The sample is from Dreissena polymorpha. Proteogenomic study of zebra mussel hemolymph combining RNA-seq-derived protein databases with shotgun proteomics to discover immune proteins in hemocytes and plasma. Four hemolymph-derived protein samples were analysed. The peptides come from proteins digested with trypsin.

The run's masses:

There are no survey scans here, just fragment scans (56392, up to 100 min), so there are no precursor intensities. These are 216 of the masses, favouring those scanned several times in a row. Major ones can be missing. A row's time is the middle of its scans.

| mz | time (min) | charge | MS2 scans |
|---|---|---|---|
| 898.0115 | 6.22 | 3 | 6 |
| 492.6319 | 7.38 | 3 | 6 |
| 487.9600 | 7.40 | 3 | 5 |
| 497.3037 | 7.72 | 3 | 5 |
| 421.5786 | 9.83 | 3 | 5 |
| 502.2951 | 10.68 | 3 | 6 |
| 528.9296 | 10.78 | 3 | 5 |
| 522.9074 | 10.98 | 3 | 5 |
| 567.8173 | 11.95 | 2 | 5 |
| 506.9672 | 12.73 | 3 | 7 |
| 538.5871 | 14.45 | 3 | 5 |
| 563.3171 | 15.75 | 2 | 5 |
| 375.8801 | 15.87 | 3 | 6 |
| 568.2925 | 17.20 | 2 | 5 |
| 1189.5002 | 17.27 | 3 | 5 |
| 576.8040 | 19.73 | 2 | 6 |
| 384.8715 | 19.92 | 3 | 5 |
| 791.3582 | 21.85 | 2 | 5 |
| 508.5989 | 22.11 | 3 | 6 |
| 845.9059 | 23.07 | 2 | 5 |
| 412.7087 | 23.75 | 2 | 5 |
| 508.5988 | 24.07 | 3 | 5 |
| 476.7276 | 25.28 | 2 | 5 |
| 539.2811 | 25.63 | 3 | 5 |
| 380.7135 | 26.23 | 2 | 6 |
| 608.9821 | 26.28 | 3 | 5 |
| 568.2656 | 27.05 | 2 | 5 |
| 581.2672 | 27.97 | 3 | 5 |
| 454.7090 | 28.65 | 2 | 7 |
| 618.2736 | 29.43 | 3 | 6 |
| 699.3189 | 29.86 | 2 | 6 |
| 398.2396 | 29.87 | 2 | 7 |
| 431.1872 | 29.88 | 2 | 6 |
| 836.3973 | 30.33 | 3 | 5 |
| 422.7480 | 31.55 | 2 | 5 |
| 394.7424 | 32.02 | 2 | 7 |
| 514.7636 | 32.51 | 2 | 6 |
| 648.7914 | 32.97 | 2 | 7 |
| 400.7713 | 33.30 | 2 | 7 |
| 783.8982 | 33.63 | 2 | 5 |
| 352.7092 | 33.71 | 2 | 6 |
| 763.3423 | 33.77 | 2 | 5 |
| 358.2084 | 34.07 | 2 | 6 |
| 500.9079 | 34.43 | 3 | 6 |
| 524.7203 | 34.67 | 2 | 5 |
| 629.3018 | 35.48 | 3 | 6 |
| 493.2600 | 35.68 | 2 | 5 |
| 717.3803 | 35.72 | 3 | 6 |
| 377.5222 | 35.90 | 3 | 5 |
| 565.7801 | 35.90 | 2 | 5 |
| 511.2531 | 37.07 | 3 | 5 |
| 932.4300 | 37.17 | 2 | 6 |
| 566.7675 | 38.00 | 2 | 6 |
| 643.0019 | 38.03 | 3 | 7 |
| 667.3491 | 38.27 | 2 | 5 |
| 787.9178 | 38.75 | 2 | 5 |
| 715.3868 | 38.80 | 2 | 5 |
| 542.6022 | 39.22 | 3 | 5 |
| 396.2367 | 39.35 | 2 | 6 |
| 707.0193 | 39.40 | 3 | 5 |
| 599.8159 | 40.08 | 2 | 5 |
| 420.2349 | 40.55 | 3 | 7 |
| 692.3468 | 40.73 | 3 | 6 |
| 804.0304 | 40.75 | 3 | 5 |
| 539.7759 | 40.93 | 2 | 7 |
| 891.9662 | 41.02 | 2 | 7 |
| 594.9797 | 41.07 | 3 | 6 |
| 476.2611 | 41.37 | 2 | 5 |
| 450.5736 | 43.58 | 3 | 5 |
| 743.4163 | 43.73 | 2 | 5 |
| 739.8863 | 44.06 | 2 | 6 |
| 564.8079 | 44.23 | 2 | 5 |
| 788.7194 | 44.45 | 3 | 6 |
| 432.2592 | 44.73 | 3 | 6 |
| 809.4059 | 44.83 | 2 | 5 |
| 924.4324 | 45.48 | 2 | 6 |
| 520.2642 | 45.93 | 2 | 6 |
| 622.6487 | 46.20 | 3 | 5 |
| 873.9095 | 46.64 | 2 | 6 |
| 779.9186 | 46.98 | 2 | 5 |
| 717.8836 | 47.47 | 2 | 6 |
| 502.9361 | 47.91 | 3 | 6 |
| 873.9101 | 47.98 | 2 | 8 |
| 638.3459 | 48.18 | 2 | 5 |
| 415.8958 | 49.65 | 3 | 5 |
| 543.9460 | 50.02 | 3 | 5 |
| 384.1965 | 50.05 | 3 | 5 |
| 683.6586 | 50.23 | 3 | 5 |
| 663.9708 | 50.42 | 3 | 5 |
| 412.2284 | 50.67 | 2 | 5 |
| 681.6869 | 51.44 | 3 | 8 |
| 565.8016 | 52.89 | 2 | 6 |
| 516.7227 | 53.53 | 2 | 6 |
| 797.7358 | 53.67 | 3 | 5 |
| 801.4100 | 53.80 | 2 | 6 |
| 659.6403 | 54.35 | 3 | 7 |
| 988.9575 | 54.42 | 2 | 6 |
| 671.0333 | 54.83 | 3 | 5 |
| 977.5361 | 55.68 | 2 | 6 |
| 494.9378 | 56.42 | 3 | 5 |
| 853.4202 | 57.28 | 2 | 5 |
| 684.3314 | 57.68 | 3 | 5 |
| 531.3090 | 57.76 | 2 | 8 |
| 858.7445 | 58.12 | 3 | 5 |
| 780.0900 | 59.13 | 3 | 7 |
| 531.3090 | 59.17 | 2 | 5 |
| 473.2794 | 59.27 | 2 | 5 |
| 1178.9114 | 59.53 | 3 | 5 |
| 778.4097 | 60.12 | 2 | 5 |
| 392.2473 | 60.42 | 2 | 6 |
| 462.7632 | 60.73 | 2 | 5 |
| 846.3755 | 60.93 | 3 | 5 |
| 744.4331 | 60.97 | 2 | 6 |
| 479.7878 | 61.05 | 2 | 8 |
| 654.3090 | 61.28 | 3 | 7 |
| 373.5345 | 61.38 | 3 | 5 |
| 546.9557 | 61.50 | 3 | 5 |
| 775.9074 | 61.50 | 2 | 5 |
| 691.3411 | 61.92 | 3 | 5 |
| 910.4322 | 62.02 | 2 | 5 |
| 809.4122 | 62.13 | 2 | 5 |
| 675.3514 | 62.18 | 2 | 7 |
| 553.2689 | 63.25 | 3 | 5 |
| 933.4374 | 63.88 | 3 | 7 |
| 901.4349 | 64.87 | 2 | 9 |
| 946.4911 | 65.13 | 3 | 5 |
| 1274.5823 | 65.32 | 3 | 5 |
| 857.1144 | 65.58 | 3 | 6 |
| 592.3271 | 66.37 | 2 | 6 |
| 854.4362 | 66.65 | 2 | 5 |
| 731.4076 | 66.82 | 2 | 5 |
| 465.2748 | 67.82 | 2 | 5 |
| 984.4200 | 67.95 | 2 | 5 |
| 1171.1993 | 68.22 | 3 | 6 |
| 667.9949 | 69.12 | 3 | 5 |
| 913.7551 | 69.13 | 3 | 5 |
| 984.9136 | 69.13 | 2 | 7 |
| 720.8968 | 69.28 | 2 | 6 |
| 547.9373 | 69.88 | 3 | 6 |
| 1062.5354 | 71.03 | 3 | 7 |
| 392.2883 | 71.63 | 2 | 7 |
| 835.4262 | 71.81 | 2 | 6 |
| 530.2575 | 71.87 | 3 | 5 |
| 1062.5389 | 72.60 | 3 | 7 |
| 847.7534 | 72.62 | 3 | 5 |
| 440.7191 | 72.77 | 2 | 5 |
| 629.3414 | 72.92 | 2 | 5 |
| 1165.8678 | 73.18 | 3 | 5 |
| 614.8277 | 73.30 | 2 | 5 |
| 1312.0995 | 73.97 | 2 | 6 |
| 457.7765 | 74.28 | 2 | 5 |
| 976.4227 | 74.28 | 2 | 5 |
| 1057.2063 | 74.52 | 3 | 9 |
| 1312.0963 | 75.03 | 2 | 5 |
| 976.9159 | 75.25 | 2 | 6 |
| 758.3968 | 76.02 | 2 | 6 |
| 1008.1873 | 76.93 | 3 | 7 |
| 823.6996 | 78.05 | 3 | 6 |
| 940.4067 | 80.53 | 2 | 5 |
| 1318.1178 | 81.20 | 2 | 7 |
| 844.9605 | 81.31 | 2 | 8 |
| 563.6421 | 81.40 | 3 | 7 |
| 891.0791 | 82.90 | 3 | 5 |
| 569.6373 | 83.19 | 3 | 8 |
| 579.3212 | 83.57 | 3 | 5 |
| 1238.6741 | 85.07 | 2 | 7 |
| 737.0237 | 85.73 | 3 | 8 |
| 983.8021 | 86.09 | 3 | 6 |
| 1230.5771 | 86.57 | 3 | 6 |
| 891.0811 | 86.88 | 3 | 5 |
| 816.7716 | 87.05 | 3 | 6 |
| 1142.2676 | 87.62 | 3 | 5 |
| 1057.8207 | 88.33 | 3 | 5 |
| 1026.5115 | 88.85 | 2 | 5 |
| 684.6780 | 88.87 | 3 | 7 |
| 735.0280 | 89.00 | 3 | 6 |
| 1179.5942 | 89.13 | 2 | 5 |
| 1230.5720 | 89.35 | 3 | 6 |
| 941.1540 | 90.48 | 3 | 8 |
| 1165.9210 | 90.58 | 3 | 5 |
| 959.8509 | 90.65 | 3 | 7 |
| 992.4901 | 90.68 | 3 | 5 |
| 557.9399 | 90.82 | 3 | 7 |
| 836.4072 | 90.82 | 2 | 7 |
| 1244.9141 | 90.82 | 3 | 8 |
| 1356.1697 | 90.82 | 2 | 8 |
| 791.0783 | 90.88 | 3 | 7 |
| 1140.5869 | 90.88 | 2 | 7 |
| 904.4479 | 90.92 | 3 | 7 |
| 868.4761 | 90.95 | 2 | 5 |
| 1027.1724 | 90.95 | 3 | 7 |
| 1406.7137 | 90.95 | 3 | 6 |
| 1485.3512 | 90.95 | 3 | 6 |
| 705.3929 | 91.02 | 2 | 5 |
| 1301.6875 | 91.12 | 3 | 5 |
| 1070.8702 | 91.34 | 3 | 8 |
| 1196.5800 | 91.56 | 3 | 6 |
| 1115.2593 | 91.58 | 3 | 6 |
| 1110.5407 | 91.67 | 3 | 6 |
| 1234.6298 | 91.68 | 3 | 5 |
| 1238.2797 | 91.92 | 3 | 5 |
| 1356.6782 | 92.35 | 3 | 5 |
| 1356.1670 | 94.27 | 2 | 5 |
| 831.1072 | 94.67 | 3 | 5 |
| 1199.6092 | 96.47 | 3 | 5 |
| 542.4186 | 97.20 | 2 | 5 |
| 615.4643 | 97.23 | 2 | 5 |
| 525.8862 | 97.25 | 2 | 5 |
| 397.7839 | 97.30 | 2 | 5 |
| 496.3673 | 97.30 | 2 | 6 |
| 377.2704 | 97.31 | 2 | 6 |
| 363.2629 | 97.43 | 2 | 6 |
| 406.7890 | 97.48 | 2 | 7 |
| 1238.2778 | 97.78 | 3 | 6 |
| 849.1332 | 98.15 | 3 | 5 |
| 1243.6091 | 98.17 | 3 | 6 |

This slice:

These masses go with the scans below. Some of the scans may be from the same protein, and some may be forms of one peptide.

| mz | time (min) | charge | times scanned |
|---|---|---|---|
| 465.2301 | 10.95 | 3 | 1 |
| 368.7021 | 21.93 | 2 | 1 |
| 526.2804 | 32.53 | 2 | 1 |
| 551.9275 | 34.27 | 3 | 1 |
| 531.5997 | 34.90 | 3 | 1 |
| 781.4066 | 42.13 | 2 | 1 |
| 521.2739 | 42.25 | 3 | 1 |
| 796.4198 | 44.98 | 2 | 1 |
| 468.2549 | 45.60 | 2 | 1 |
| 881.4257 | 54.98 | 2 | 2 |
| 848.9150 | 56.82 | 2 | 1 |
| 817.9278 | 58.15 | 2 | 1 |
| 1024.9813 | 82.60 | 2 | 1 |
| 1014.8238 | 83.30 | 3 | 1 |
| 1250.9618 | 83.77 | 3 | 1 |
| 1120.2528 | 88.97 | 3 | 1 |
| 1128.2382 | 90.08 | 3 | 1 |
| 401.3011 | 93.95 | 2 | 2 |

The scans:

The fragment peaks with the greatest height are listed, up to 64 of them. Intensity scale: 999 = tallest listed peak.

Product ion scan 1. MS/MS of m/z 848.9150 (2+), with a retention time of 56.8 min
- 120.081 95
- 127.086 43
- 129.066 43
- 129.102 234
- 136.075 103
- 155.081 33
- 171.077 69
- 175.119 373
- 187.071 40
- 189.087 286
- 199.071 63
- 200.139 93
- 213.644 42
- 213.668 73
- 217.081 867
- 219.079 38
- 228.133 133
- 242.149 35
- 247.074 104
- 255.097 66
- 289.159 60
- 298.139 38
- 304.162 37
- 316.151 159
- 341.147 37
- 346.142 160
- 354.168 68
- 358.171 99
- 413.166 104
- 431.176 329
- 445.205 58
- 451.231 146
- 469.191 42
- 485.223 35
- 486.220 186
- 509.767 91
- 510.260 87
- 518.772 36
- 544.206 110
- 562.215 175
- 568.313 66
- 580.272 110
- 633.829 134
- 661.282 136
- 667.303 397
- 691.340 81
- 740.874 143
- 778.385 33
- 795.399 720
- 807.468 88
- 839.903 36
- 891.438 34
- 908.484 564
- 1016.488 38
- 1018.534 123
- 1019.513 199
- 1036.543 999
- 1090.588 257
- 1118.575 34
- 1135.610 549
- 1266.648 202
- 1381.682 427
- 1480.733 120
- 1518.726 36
Fragment matches: 175.119 [y1 +R], 304.162 [y2 +E], 451.231 [y3 +F], 580.272 [y4 +E], 667.303 [y5 +S], 795.399 [y6 +K], 908.484 [y7 +I], 1036.543 [y8 +Q], 518.772 [y8(2+)], 1135.610 [y9 +V], 568.313 [y9(2+)], 1266.648 [y10 +M], 633.829 [y10(2+)], 1381.682 [y11 +D], 691.340 [y11(2+)], 1480.733 [y12 +V], 740.874 [y12(2+)], 217.081 [b2 +SE], 316.151 [b3 +V], 431.176 [b4 +D], 562.215 [b5 +M], 661.282 [b6 +V], 1018.534 [y8-18], 1019.513 [y8-17], 509.767 [y8-18(2+)], 510.260 [y8-17(2+)], 1118.575 [y9-17], 199.071 [b2-18], 298.139 [b3-18], 413.166 [b4-18], 544.206 [b5-18], 189.087 [a2], 839.903 [precursor-18(2+)], 200.139 [internal VQ-28], 219.079 [internal DM-28], 228.133 [internal VQ], 242.149 [internal QI], 247.074 [internal DM], 346.142 [internal VDM], 120.081 [immonium F]
Best hit: SEVDMVQIKSEFER [0.75]

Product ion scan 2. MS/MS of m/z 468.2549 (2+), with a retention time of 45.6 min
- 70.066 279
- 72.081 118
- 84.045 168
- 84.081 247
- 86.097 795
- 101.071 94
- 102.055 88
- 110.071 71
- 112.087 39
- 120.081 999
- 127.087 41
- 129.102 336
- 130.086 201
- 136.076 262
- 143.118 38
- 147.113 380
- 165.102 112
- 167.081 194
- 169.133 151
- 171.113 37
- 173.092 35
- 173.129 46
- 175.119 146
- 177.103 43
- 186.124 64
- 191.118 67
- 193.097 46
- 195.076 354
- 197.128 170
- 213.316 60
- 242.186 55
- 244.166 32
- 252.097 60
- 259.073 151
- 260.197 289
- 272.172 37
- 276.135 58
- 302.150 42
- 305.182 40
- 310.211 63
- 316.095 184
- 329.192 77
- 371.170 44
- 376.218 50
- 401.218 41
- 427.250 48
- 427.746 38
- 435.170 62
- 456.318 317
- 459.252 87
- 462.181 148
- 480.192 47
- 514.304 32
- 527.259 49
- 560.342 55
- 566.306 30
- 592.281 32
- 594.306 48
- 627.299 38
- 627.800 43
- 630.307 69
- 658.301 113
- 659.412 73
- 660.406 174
Fragment matches: 147.113 [y1 +K], 260.197 [y2 +I], 456.318 [y4 +PV], 660.406 [y6 +GF], 480.192 [b4], 129.102 [y1-18], 130.086 [y1-17], 242.186 [y2-18], 259.073 [b2-17], 316.095 [b3-17], 462.181 [b4-18], 658.301 [b6-18], 101.071 [a1], 459.252 [precursor-18(2+)], 169.133 [internal PV-28], 197.128 [internal PV], 302.150 [internal GFP], 310.211 [internal PVI], 401.218 [internal GFPV], 70.066 [immonium P], 72.081 [immonium V], 84.045 [immonium Q-17], 84.081 [immonium K-17], 86.097 [immonium L/I], 120.081 [immonium F]
Best hit: QM[+15.9949]GFPVIK [0.99]
Protein: Aminopeptidase (DPMN_188354, A0A9D4DQQ9)

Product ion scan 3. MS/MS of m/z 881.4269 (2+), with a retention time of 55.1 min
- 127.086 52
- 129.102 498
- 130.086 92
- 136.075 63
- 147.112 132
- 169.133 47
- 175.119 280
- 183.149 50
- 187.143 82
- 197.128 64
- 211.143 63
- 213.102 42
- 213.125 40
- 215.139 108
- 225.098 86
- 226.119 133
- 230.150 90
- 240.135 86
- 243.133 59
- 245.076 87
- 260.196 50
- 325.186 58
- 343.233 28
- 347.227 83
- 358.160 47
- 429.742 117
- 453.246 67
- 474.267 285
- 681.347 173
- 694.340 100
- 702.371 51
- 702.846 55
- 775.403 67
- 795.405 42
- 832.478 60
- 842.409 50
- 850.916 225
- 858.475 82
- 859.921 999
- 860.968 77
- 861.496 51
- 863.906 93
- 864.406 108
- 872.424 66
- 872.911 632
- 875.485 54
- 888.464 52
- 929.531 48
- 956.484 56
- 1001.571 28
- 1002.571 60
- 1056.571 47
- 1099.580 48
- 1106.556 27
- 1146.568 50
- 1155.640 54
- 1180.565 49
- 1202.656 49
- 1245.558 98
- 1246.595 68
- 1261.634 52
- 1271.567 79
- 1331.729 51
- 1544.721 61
Fragment matches: none made
Best hit: no confident match

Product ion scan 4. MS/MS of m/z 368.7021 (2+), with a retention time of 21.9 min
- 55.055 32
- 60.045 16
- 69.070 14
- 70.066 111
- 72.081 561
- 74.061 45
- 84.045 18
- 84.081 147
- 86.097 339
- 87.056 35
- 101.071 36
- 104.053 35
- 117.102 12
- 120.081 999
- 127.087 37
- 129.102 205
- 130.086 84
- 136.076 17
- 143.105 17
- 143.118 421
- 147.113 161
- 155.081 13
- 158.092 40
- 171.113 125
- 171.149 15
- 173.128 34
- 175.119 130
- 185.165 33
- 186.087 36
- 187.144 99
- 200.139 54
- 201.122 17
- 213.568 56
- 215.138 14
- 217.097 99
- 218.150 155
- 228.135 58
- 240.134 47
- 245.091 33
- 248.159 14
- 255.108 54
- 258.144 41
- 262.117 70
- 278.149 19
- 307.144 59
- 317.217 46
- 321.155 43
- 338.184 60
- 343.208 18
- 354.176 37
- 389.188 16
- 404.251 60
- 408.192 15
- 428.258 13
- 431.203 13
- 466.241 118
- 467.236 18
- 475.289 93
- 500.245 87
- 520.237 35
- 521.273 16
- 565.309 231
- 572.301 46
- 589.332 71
Fragment matches: 147.113 [y1 +K], 218.150 [y2 +A], 317.217 [y3 +V], 404.251 [y4 +S], 475.289 [y5 +A], 589.332 [y6 +N], 262.117 [b2 +FN], 129.102 [y1-18], 130.086 [y1-17], 200.139 [y2-18], 201.122 [y2-17], 572.301 [y6-17], 245.091 [b2-17], 143.118 [internal VA-28], 158.092 [internal NA-28], 171.113 [internal VA], 186.087 [internal NA], 240.134 [internal ASV-18], 258.144 [internal ASV], 60.045 [immonium S], 72.081 [immonium V], 84.081 [immonium K-17], 87.056 [immonium N], 120.081 [immonium F]
Best hit: FNASVAK [0.99]
Protein: Peptidase C2 calpain domain-containing protein (DPMN_004149, A0A9D4MR41)

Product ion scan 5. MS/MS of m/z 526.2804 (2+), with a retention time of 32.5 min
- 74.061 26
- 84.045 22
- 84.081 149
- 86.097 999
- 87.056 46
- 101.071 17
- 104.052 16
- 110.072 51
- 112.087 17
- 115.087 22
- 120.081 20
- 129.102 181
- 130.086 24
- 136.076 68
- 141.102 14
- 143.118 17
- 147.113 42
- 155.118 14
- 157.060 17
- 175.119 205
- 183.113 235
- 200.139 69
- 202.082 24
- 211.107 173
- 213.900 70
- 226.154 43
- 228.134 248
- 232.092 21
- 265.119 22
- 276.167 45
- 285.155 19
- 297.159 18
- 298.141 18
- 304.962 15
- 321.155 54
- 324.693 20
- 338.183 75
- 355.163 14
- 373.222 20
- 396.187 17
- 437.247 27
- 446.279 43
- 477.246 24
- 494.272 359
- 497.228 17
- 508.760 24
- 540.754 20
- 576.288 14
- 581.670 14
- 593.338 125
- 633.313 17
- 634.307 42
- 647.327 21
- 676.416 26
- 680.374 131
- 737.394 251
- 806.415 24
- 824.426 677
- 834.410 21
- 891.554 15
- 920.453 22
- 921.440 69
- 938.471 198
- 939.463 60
Fragment matches: 175.119 [y1 +R], 338.183 [y2 +Y], 437.247 [y3 +V], 494.272 [y4 +G], 593.338 [y5 +V], 680.374 [y6 +S], 737.394 [y7 +G], 824.426 [y8 +S], 938.471 [y9 +N], 228.134 [b2 +LN], 321.155 [y2-17], 477.246 [y4-17], 806.415 [y8-18], 920.453 [y9-18], 921.440 [y9-17], 211.107 [b2-17], 297.159 [b3-18], 298.141 [b3-17], 355.163 [b4-17], 200.139 [a2], 202.082 [internal NS], 232.092 [internal SGS], 86.097 [immonium L/I], 87.056 [immonium N], 112.087 [immonium R-17], 136.076 [immonium Y]
Best hit: LNSGSVGVYR [0.99]
Protein: Aminopeptidase (DPMN_188354, A0A9D4DQQ9)

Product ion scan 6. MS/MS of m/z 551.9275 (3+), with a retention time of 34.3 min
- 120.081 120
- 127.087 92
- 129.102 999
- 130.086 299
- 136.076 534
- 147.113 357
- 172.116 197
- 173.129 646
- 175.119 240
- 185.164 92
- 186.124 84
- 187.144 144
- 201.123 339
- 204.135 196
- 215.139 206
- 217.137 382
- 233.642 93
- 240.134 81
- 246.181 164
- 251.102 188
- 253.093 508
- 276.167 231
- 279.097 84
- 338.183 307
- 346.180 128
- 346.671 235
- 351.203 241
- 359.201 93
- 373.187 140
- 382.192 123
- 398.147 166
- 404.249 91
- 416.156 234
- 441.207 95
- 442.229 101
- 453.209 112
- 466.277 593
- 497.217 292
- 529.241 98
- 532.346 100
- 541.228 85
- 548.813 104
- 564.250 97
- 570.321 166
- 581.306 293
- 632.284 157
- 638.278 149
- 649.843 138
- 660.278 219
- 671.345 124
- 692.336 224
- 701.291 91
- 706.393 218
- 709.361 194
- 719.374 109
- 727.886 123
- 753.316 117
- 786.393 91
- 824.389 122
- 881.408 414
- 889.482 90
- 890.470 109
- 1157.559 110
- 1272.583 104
Fragment matches: 147.113 [y1 +K], 466.277 [y3 +YR], 233.642 [y3(2+)], 581.306 [y4 +D], 709.361 [y5 +Q], 824.389 [y6 +D], 881.408 [y7 +G], 441.207 [y7(2+)], 1157.559 [y9 +YI], 1272.583 [y10 +D], 382.192 [b3 +MLH], 497.217 [b4 +D], 660.278 [b5 +Y], 129.102 [y1-18], 130.086 [y1-17], 692.336 [y5-17], 346.180 [y5-18(2+)], 346.671 [y5-17(2+)], 217.137 [a2], 632.284 [a5], 416.156 [internal HDY], 529.241 [internal LHDY], 136.076 [immonium Y]
Best hit: MLHDYIGDQDYRK [0.99]
Protein: Aminopeptidase (DPMN_188354, A0A9D4DQQ9)

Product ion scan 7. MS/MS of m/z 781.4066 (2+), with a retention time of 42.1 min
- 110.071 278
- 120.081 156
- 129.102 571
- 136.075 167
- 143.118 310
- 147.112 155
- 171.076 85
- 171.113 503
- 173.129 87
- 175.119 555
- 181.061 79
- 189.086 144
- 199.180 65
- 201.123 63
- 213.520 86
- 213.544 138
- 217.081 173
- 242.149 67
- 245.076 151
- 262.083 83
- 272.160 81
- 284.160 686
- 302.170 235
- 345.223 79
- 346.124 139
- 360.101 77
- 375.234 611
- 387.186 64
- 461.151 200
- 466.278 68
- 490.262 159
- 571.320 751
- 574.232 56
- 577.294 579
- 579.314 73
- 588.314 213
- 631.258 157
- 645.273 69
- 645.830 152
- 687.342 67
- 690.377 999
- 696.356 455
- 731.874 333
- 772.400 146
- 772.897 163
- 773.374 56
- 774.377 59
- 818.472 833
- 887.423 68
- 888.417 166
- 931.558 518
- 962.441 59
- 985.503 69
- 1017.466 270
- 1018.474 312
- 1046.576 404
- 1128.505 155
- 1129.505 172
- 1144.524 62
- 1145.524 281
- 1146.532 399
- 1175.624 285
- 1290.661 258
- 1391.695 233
Fragment matches: 175.119 [y1 +R], 375.234 [y3 +TV], 490.262 [y4 +D], 577.294 [y5 +S], 690.377 [y6 +L], 818.472 [y7 +K], 931.558 [y8 +L], 466.278 [y8(2+)], 1046.576 [y9 +D], 1175.624 [y10 +E], 588.314 [y10(2+)], 1290.661 [y11 +D], 645.830 [y11(2+)], 1391.695 [y12 +T], 696.356 [y12(2+)], 731.874 [y13(2+) +A], 171.113 [b2 +VA], 272.160 [b3 +T], 387.186 [b4 +D], 631.258 [b6 +ED], 579.314 [y10-18(2+)], 687.342 [y12-18(2+)], 143.118 [a2], 772.400 [precursor-18(2+)], 772.897 [precursor-17(2+)], 173.129 [internal LS-28], 201.123 [internal LS], 217.081 [internal TD], 245.076 [internal DE], 346.124 [internal TDE], 360.101 [internal DED], 461.151 [internal TDED]
Best hit: VATDEDLKLSDTVR [0.99]
Protein: Sorting nexin/Vps5-like C-terminal domain-containing protein (DPMN_098889, A0A9D4R6S2)
Another precursor seems to contribute: STLIQENSDPEAVR [z=2] - 189.086 [b2], 302.170 [b3], 345.223 [y3], 571.320 [y5], 773.374 [y7], 887.423 [y8], 1144.524 [y10]

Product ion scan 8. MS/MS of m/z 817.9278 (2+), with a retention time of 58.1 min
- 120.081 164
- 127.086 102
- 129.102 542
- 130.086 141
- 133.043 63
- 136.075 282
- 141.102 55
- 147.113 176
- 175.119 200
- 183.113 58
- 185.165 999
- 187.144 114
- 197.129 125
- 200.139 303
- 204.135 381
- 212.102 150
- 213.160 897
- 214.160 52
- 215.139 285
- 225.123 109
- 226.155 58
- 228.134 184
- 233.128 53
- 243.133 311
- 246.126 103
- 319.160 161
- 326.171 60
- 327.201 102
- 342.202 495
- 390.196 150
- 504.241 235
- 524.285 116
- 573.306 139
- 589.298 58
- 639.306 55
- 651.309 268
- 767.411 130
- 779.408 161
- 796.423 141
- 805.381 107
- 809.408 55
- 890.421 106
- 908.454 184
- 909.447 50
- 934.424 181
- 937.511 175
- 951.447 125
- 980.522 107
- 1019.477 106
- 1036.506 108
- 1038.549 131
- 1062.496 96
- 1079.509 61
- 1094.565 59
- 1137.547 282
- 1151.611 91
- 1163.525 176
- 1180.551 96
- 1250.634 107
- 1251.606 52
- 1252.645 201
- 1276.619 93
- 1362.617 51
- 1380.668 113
Fragment matches: 147.113 [y1 +K], 204.135 [y2 +G], 319.160 [y3 +D], 390.196 [y4 +A], 504.241 [y5 +N], 651.309 [y6 +F], 951.447 [y8 +EK[+43.0058]], 1079.509 [y9 +Q], 1180.551 [y10 +T], 213.160 [b2 +VL], 342.202 [b3 +E], 129.102 [y1-18], 130.086 [y1-17], 805.381 [y7-17], 934.424 [y8-17], 1062.496 [y9-17], 1163.525 [y10-17], 1276.619 [y11-17], 185.165 [a2], 809.408 [precursor-17(2+)], 187.144 [internal LT-28], 197.129 [internal LT-18], 215.139 [internal LT], 225.123 [internal LE-18], 243.133 [internal LE], 120.081 [immonium F], 214.160 [b2 iso1]
Best hit: VLELTQEK[+43.0058]FNADGK [0.40]
Protein: Aminopeptidase (DPMN_188354, A0A9D4DQQ9), if the peptide is right

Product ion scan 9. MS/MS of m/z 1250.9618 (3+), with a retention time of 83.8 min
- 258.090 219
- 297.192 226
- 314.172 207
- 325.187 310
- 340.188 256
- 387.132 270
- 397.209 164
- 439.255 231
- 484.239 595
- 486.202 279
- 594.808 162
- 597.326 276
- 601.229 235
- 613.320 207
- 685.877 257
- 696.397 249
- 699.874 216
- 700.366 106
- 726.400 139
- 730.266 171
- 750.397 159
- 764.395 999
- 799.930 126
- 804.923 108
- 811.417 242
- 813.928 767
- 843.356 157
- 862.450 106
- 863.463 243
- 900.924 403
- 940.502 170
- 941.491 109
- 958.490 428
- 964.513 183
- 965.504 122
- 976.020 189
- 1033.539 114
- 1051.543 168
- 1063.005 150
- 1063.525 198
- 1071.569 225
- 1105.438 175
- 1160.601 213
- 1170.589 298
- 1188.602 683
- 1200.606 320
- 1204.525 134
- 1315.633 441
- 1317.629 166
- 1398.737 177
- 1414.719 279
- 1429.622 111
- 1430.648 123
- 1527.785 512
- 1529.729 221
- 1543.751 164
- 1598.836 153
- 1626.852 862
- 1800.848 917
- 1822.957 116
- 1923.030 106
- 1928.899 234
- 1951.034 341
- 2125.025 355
Fragment matches: 397.209 [y3 +YSK], 484.239 [y4 +S], 597.326 [y5 +I], 696.397 [y6 +V], 811.417 [y7 +D], 958.490 [y8 +F], 1071.569 [y9 +I], 1200.606 [y10 +E], 1315.633 [y11 +D], 1414.719 [y12 +V], 1543.751 [y13 +E], 1800.848 [y15 +PC[+57.0215]], 900.924 [y15(2+)], 1928.899 [y17 +GA], 2125.025 [y19 +PV], 1063.005 [y19(2+)], 314.172 [b3 +ALE], 613.320 [b6 +LDA], 726.400 [b7 +L], 863.463 [b8 +H], 964.513 [b9 +T], 1051.543 [b10 +S], 1188.602 [b11 +H], 594.808 [b11(2+)], 1398.737 [b13 +PI], 699.874 [b13(2+)], 1527.785 [b14 +E], 764.395 [b14(2+)], 1626.852 [b15 +V], 813.928 [b15(2+)], 862.450 [b16(2+) +P], 1822.957 [b17 +V], 940.502 [b18(2+) +G], 1951.034 [b19 +A], 976.020 [b19(2+)], 340.188 [y6-17(2+)], 1033.539 [b10-18], 1170.589 [b11-18], 804.923 [b15-18(2+)], 1160.601 [a11], 1923.030 [a19], 258.090 [internal PC[+57.0215]], 325.187 [internal PVGA], 387.132 [internal PC[+57.0215]E], 439.255 [internal PIEV], 486.202 [internal PC[+57.0215]EV], 601.229 [internal PC[+57.0215]EVD]
Best hit: ALELDALHTSHPIEVPVGAPC[+57.0215]EVDEIFDVISYSK [0.99]
Protein: Aminopeptidase (DPMN_188354, A0A9D4DQQ9)

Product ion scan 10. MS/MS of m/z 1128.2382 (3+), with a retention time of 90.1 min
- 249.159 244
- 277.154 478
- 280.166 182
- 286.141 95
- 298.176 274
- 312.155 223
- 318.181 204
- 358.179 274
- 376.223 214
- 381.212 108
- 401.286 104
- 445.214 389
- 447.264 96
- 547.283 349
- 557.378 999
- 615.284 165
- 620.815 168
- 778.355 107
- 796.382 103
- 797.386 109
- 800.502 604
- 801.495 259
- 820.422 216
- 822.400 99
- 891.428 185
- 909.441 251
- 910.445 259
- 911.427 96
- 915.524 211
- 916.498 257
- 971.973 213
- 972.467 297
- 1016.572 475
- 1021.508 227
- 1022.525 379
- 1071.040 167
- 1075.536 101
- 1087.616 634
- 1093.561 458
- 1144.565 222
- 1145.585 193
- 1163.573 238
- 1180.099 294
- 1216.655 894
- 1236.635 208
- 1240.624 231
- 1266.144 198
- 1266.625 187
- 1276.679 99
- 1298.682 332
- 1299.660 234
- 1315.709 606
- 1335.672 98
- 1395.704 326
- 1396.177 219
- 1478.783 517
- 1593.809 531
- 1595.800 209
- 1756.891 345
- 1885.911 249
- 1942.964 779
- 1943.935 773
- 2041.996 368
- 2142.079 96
Fragment matches: 401.286 [y3 +LIR], 557.378 [y5 +GV], 800.502 [y7 +KD], 915.524 [y8 +D], 1016.572 [y9 +T], 1087.616 [y10 +A], 1216.655 [y11 +E], 1315.709 [y12 +V], 1478.783 [y13 +Y], 1593.809 [y14 +D], 1756.891 [y15 +Y], 1885.911 [y16 +E], 1942.964 [y17 +G], 971.973 [y17(2+)], 2041.996 [y18 +V], 1021.508 [y18(2+)], 1071.040 [y19(2+) +V], 1144.565 [y20(2+) +F], 1180.099 [y21(2+) +A], 1236.635 [y22(2+) +L], 298.176 [b3 +SPI], 445.214 [b4 +M[+15.9949]], 909.441 [b8], 1022.525 [b9 +L], 1093.561 [b10 +A], 1240.624 [b11 +F], 1298.682 [y12-17], 280.166 [b3-18], 381.212 [b4-64], 615.284 [b6-18], 778.355 [b7-18], 891.428 [b8-18], 1075.536 [b10-18], 249.159 [internal YL-28], 277.154 [internal YL], 286.141 [internal VGE], 318.181 [internal AFV], 358.179 [internal PIM[+15.9949]], 910.445 [b8 iso1], 972.467 [y17(2+) iso1]
Best hit: SPIM[+15.9949]STYLLAFVVGEYDYVEATDKDGVLIR with an M+2 precursor [0.99]
Protein: Aminopeptidase (DPMN_188354, A0A9D4DQQ9)

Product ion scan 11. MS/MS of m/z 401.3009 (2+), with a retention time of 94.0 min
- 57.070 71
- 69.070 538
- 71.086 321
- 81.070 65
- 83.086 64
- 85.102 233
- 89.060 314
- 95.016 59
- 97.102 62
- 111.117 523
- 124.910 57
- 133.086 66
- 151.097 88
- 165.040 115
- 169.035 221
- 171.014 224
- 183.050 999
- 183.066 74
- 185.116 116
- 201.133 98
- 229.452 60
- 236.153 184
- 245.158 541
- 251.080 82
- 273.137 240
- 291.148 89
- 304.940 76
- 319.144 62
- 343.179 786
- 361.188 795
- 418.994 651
Fragment matches: none made
Best hit: no confident match

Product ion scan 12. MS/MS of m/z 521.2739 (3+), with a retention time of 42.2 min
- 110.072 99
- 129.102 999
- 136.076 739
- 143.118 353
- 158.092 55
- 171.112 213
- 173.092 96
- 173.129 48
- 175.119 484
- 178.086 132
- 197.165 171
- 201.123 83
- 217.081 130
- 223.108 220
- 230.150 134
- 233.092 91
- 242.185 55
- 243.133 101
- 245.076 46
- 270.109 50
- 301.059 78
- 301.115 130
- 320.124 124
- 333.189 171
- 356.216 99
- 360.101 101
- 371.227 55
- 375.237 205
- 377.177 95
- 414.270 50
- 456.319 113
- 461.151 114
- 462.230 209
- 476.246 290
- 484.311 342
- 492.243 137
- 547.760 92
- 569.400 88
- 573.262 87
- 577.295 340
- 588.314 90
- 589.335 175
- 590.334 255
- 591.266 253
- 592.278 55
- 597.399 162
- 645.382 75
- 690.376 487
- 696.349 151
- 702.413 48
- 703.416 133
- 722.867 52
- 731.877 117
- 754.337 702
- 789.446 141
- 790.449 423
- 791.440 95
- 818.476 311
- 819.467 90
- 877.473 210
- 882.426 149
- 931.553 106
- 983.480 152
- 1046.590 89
Same neutral mass as scan 7, in a different charge state and at about the same time. Recurring here: scan 7's y5, y6, y7, y8, y9, y10(2+), y12(2+) and y13(2+).
Fragment matches: 175.119 [y1 +R], 375.237 [y3 +TV], 577.295 [y5 +SD], 690.376 [y6 +L], 818.476 [y7 +K], 931.553 [y8 +L], 1046.590 [y9 +D], 588.314 [y10(2+) +E], 696.349 [y12(2+) +TD], 731.877 [y13(2+) +A], 171.112 [b2 +VA], 158.092 [y1-17], 722.867 [y13-18(2+)], 143.118 [a2], 360.101 [internal DED], 461.151 [internal TDED]
Best hit: VATDEDLKLSDTVR [0.99]
Protein: Sorting nexin/Vps5-like C-terminal domain-containing protein (DPMN_098889, A0A9D4R6S2)

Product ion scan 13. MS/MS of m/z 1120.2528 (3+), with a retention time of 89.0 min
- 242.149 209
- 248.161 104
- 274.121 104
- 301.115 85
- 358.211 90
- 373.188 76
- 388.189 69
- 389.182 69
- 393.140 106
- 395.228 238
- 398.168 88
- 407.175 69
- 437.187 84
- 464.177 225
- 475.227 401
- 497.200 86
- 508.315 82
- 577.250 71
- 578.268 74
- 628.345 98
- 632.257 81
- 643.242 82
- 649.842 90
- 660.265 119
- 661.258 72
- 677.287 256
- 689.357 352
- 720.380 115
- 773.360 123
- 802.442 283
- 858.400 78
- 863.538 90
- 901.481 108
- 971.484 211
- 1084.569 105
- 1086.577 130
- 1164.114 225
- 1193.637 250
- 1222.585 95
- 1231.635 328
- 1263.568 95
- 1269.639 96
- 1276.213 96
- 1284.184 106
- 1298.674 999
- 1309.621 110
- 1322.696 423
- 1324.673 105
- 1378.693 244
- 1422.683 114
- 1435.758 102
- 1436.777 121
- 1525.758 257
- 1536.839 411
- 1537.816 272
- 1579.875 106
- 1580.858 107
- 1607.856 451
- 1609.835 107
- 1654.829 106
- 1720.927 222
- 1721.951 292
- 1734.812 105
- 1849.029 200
Fragment matches: 248.161 [y2 +TK], 395.228 [y3 +F], 508.315 [y4 +I], 863.538 [y7 +LNK], 1193.637 [y10 +NTD], 1322.696 [y11 +E], 1435.758 [y12 +I], 1536.839 [y13 +T], 1607.856 [y14 +A], 1720.927 [y15 +L], 1849.029 [y16 +Q], 1284.184 [y23(2+)], 677.287 [b6], 497.200 [b5-17], 660.265 [b6-17], 773.360 [b7-17], 301.115 [internal ADN], 393.140 [internal DNY], 464.177 [internal ADNY]
Best hit: NVADNYIQISSGFVQLATIENTDLNKIFTK with an M+2 precursor [0.90]
Protein: Sorting nexin/Vps5-like C-terminal domain-containing protein (DPMN_098889, A0A9D4R6S2)

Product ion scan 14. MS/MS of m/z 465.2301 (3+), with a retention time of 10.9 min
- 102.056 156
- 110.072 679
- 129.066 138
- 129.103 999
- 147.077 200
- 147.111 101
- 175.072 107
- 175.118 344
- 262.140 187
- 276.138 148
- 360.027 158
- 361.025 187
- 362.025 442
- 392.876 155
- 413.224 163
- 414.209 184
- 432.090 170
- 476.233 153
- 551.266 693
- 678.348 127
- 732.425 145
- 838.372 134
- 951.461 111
Fragment matches: none made
Best hit: none found

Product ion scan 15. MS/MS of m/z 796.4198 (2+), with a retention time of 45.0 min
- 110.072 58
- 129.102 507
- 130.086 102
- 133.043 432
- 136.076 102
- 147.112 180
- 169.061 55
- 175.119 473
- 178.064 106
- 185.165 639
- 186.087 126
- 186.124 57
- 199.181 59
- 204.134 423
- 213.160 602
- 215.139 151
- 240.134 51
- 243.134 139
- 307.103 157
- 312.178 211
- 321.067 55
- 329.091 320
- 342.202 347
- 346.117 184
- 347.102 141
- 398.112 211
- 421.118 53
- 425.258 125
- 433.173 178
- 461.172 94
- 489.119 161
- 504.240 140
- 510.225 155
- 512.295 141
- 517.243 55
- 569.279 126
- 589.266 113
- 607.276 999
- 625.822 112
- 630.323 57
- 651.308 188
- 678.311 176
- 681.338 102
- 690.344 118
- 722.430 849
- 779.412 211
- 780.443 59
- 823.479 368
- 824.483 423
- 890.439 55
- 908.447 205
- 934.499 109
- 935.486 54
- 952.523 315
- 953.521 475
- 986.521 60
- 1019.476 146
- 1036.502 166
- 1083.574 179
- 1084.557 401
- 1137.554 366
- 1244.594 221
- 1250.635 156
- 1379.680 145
Fragment matches: 147.112 [y1 +K], 204.134 [y2 +G], 504.240 [y5 +NAD], 651.308 [y6 +F], 908.447 [y8 +EK], 1036.502 [y9 +Q], 1137.554 [y10 +T], 569.279 [y10(2+)], 1250.635 [y11 +L], 625.822 [y11(2+)], 1379.680 [y12 +E], 690.344 [y12(2+)], 213.160 [b2 +VL], 342.202 [b3 +E], 129.102 [y1-18], 130.086 [y1-17], 186.124 [y2-18], 890.439 [y8-18], 1019.476 [y9-17], 681.338 [y12-18(2+)], 185.165 [a2]
Best hit: VLELTQEKFNADGK [0.99]
Protein: Aminopeptidase (DPMN_188354, A0A9D4DQQ9)

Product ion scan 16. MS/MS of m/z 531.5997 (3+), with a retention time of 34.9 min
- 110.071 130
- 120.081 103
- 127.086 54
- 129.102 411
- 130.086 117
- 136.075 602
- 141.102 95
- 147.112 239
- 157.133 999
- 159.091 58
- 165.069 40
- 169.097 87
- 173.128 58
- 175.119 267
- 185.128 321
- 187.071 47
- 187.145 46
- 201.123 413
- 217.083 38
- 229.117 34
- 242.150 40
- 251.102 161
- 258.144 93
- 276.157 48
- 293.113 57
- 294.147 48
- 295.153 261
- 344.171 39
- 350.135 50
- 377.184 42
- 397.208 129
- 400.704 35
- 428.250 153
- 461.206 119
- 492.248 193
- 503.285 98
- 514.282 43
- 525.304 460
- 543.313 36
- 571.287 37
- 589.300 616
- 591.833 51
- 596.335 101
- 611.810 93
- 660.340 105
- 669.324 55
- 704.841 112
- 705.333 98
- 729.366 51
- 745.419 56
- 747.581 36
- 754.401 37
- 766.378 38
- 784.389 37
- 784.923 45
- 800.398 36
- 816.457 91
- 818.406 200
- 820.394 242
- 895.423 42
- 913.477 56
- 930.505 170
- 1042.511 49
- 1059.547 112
Fragment matches: 147.112 [y1 +K], 276.157 [y2 +E], 503.285 [y4 +NL], 745.419 [y6 +NK], 816.457 [y7 +A], 930.505 [y8 +N], 1059.547 [y9 +E], 611.810 [y10(2+) +Y], 669.324 [y11(2+) +D], 704.841 [y12(2+) +A], 185.128 [b2 +AL], 129.102 [y1-18], 130.086 [y1-17], 258.144 [y2-18], 913.477 [y8-17], 1042.511 [y9-17], 157.133 [a2], 350.135 [internal ADY], 136.075 [immonium Y]
Best hit: ALADYENANKNLEK [0.99]
Protein: Sorting nexin/Vps5-like C-terminal domain-containing protein (DPMN_098889, A0A9D4R6S2)
Another precursor seems to contribute: M[+15.9949]QKEITALAPPTM[+15.9949]K [z=3] - 294.147 [y2], 492.248 [y4], 589.300 [y5], 660.340 [y6], 818.406 [b7]

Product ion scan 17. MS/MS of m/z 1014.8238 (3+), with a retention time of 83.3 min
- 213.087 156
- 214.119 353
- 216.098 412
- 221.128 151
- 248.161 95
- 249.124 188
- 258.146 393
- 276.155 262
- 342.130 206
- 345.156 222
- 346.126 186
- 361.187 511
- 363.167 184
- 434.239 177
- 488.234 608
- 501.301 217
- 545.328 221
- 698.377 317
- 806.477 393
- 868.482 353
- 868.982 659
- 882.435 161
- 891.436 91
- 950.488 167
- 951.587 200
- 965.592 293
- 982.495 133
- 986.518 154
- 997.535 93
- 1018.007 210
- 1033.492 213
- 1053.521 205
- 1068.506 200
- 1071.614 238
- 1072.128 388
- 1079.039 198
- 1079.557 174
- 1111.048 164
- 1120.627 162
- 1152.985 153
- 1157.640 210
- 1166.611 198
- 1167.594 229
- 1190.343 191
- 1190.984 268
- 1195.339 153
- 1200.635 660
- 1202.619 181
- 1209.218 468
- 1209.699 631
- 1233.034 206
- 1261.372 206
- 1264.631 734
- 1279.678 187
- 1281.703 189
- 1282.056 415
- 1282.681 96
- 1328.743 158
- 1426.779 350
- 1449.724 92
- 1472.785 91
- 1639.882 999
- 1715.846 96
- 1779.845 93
Fragment matches: 248.161 [y2 +TK], 434.239 [y3 +W], 882.435 [y7], 1068.506 [y9 +GE], 1167.594 [y10 +V], 1264.631 [y11 +P], 1449.724 [y13 +GK], 1779.845 [y17], 982.495 [y19(2+) +AL], 1018.007 [y20(2+) +A], 1111.048 [y21(2+) +W], 216.098 [b2 +NT], 363.167 [b3 +F], 950.488 [y19-64(2+)], 345.156 [b3-18]
Best hit: NTFTEDLWAALGDASGKPVGEVM[+15.9949]TTWTK with an M+1 precursor [0.90]
Protein: Aminopeptidase (DPMN_188354, A0A9D4DQQ9)

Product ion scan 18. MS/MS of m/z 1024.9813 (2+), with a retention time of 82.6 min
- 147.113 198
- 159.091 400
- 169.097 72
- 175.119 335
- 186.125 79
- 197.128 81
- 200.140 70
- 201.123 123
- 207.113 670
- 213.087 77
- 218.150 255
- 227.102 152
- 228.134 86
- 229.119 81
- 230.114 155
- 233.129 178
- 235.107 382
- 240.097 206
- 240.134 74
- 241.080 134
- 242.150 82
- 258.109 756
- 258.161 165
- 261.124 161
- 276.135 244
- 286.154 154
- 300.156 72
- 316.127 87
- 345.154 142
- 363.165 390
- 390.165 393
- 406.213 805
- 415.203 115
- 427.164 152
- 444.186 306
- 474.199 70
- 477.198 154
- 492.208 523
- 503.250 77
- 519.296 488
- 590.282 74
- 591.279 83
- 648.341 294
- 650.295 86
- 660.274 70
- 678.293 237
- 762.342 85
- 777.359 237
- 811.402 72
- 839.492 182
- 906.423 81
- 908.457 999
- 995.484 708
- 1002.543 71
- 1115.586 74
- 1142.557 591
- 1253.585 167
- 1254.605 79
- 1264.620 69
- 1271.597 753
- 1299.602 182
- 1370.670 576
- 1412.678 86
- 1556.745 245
Fragment matches: 147.113 [y1 +K], 218.150 [y2 +A], 406.213 [y4 +GM], 519.296 [y5 +I], 648.341 [y6 +E], 811.402 [y7 +Y], 908.457 [y8 +P], 995.484 [y9 +S], 1142.557 [y10 +F], 1271.597 [y11 +E], 1370.670 [y12 +V], 1556.745 [y13 +W], 235.107 [b2 +SF], 363.165 [b3 +Q], 492.208 [b4 +E], 678.293 [b5 +W], 777.359 [b6 +V], 200.140 [y2-18], 201.123 [y2-17], 1253.585 [y11-18], 345.154 [b3-18], 474.199 [b4-18], 660.274 [b5-18], 207.113 [a2], 650.295 [a5], 229.119 [internal VE], 230.114 [internal QE-28], 233.129 [internal PY-28], 240.097 [internal QE-18], 258.109 [internal QE], 258.161 [internal WV-28], 261.124 [internal PY], 276.135 [internal FQ], 286.154 [internal WV], 300.156 [internal EIG], 316.127 [internal EW], 390.165 [internal PYE], 444.186 [internal QEW], 477.198 [internal SPYE], 503.250 [internal PYEI], 159.091 [immonium W]
Best hit: SFQEWVEFSPYEIGMAK with an M+1 precursor [0.99]
Protein: Phospholipase A2 (DPMN_033702, A0A9D4M663)

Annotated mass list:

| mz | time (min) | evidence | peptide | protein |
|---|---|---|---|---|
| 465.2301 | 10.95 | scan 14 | unknown | - |
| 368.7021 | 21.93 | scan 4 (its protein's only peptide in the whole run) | FNASVAK | Peptidase C2 calpain domain-containing protein (A0A9D4MR41) (rests on one peptide) |
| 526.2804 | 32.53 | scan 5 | LNSGSVGVYR | Aminopeptidase (A0A9D4DQQ9) |
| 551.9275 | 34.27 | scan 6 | MLHDYIGDQDYRK | Aminopeptidase (A0A9D4DQQ9) |
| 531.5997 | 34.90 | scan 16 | ALADYENANKNLEK | Sorting nexin/Vps5-like C-terminal domain-containing protein (A0A9D4R6S2) |
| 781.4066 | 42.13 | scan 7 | VATDEDLKLSDTVR | Sorting nexin/Vps5-like C-terminal domain-containing protein (A0A9D4R6S2) |
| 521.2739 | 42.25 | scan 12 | VATDEDLKLSDTVR | Sorting nexin/Vps5-like C-terminal domain-containing protein (A0A9D4R6S2) |
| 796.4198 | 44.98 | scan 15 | VLELTQEKFNADGK | Aminopeptidase (A0A9D4DQQ9) |
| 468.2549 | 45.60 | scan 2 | QM[+15.9949]GFPVIK | Aminopeptidase (A0A9D4DQQ9) |
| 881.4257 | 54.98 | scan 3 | unknown | - |
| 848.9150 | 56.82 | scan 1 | SEVDMVQIKSEFER (uncertain) | - |
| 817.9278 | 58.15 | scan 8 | VLELTQEK[+43.0058]FNADGK (only a guess) | Aminopeptidase (A0A9D4DQQ9), if the peptide is right |
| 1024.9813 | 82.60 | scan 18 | SFQEWVEFSPYEIGMAK with an M+1 precursor | Phospholipase A2 (A0A9D4M663) |
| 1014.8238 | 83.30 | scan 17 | NTFTEDLWAALGDASGKPVGEVM[+15.9949]TTWTK with an M+1 precursor | Aminopeptidase (A0A9D4DQQ9) |
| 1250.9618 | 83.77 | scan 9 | ALELDALHTSHPIEVPVGAPC[+57.0215]EVDEIFDVISYSK | Aminopeptidase (A0A9D4DQQ9) |
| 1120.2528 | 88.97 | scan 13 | NVADNYIQISSGFVQLATIENTDLNKIFTK with an M+2 precursor | Sorting nexin/Vps5-like C-terminal domain-containing protein (A0A9D4R6S2) |
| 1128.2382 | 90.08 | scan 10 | SPIM[+15.9949]STYLLAFVVGEYDYVEATDKDGVLIR with an M+2 precursor | Aminopeptidase (A0A9D4DQQ9) |
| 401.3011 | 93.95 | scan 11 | unknown | - |

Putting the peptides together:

- Scans 2, 5, 6, 9, 10, 15 and 17: 7 peptides of Aminopeptidase (DPMN_188354, A0A9D4DQQ9). These scans cover residues 277-306, 446-479, 486-498, 511-546, 557-570 and 620-629 of its 757 residues. Scan 8 may belong here too.
- Scans 7, 12, 13 and 16: 3 peptides of Sorting nexin/Vps5-like C-terminal domain-containing protein (DPMN_098889, A0A9D4R6S2). These scans cover residues 68-97, 112-125 and 144-157 of its 234 residues.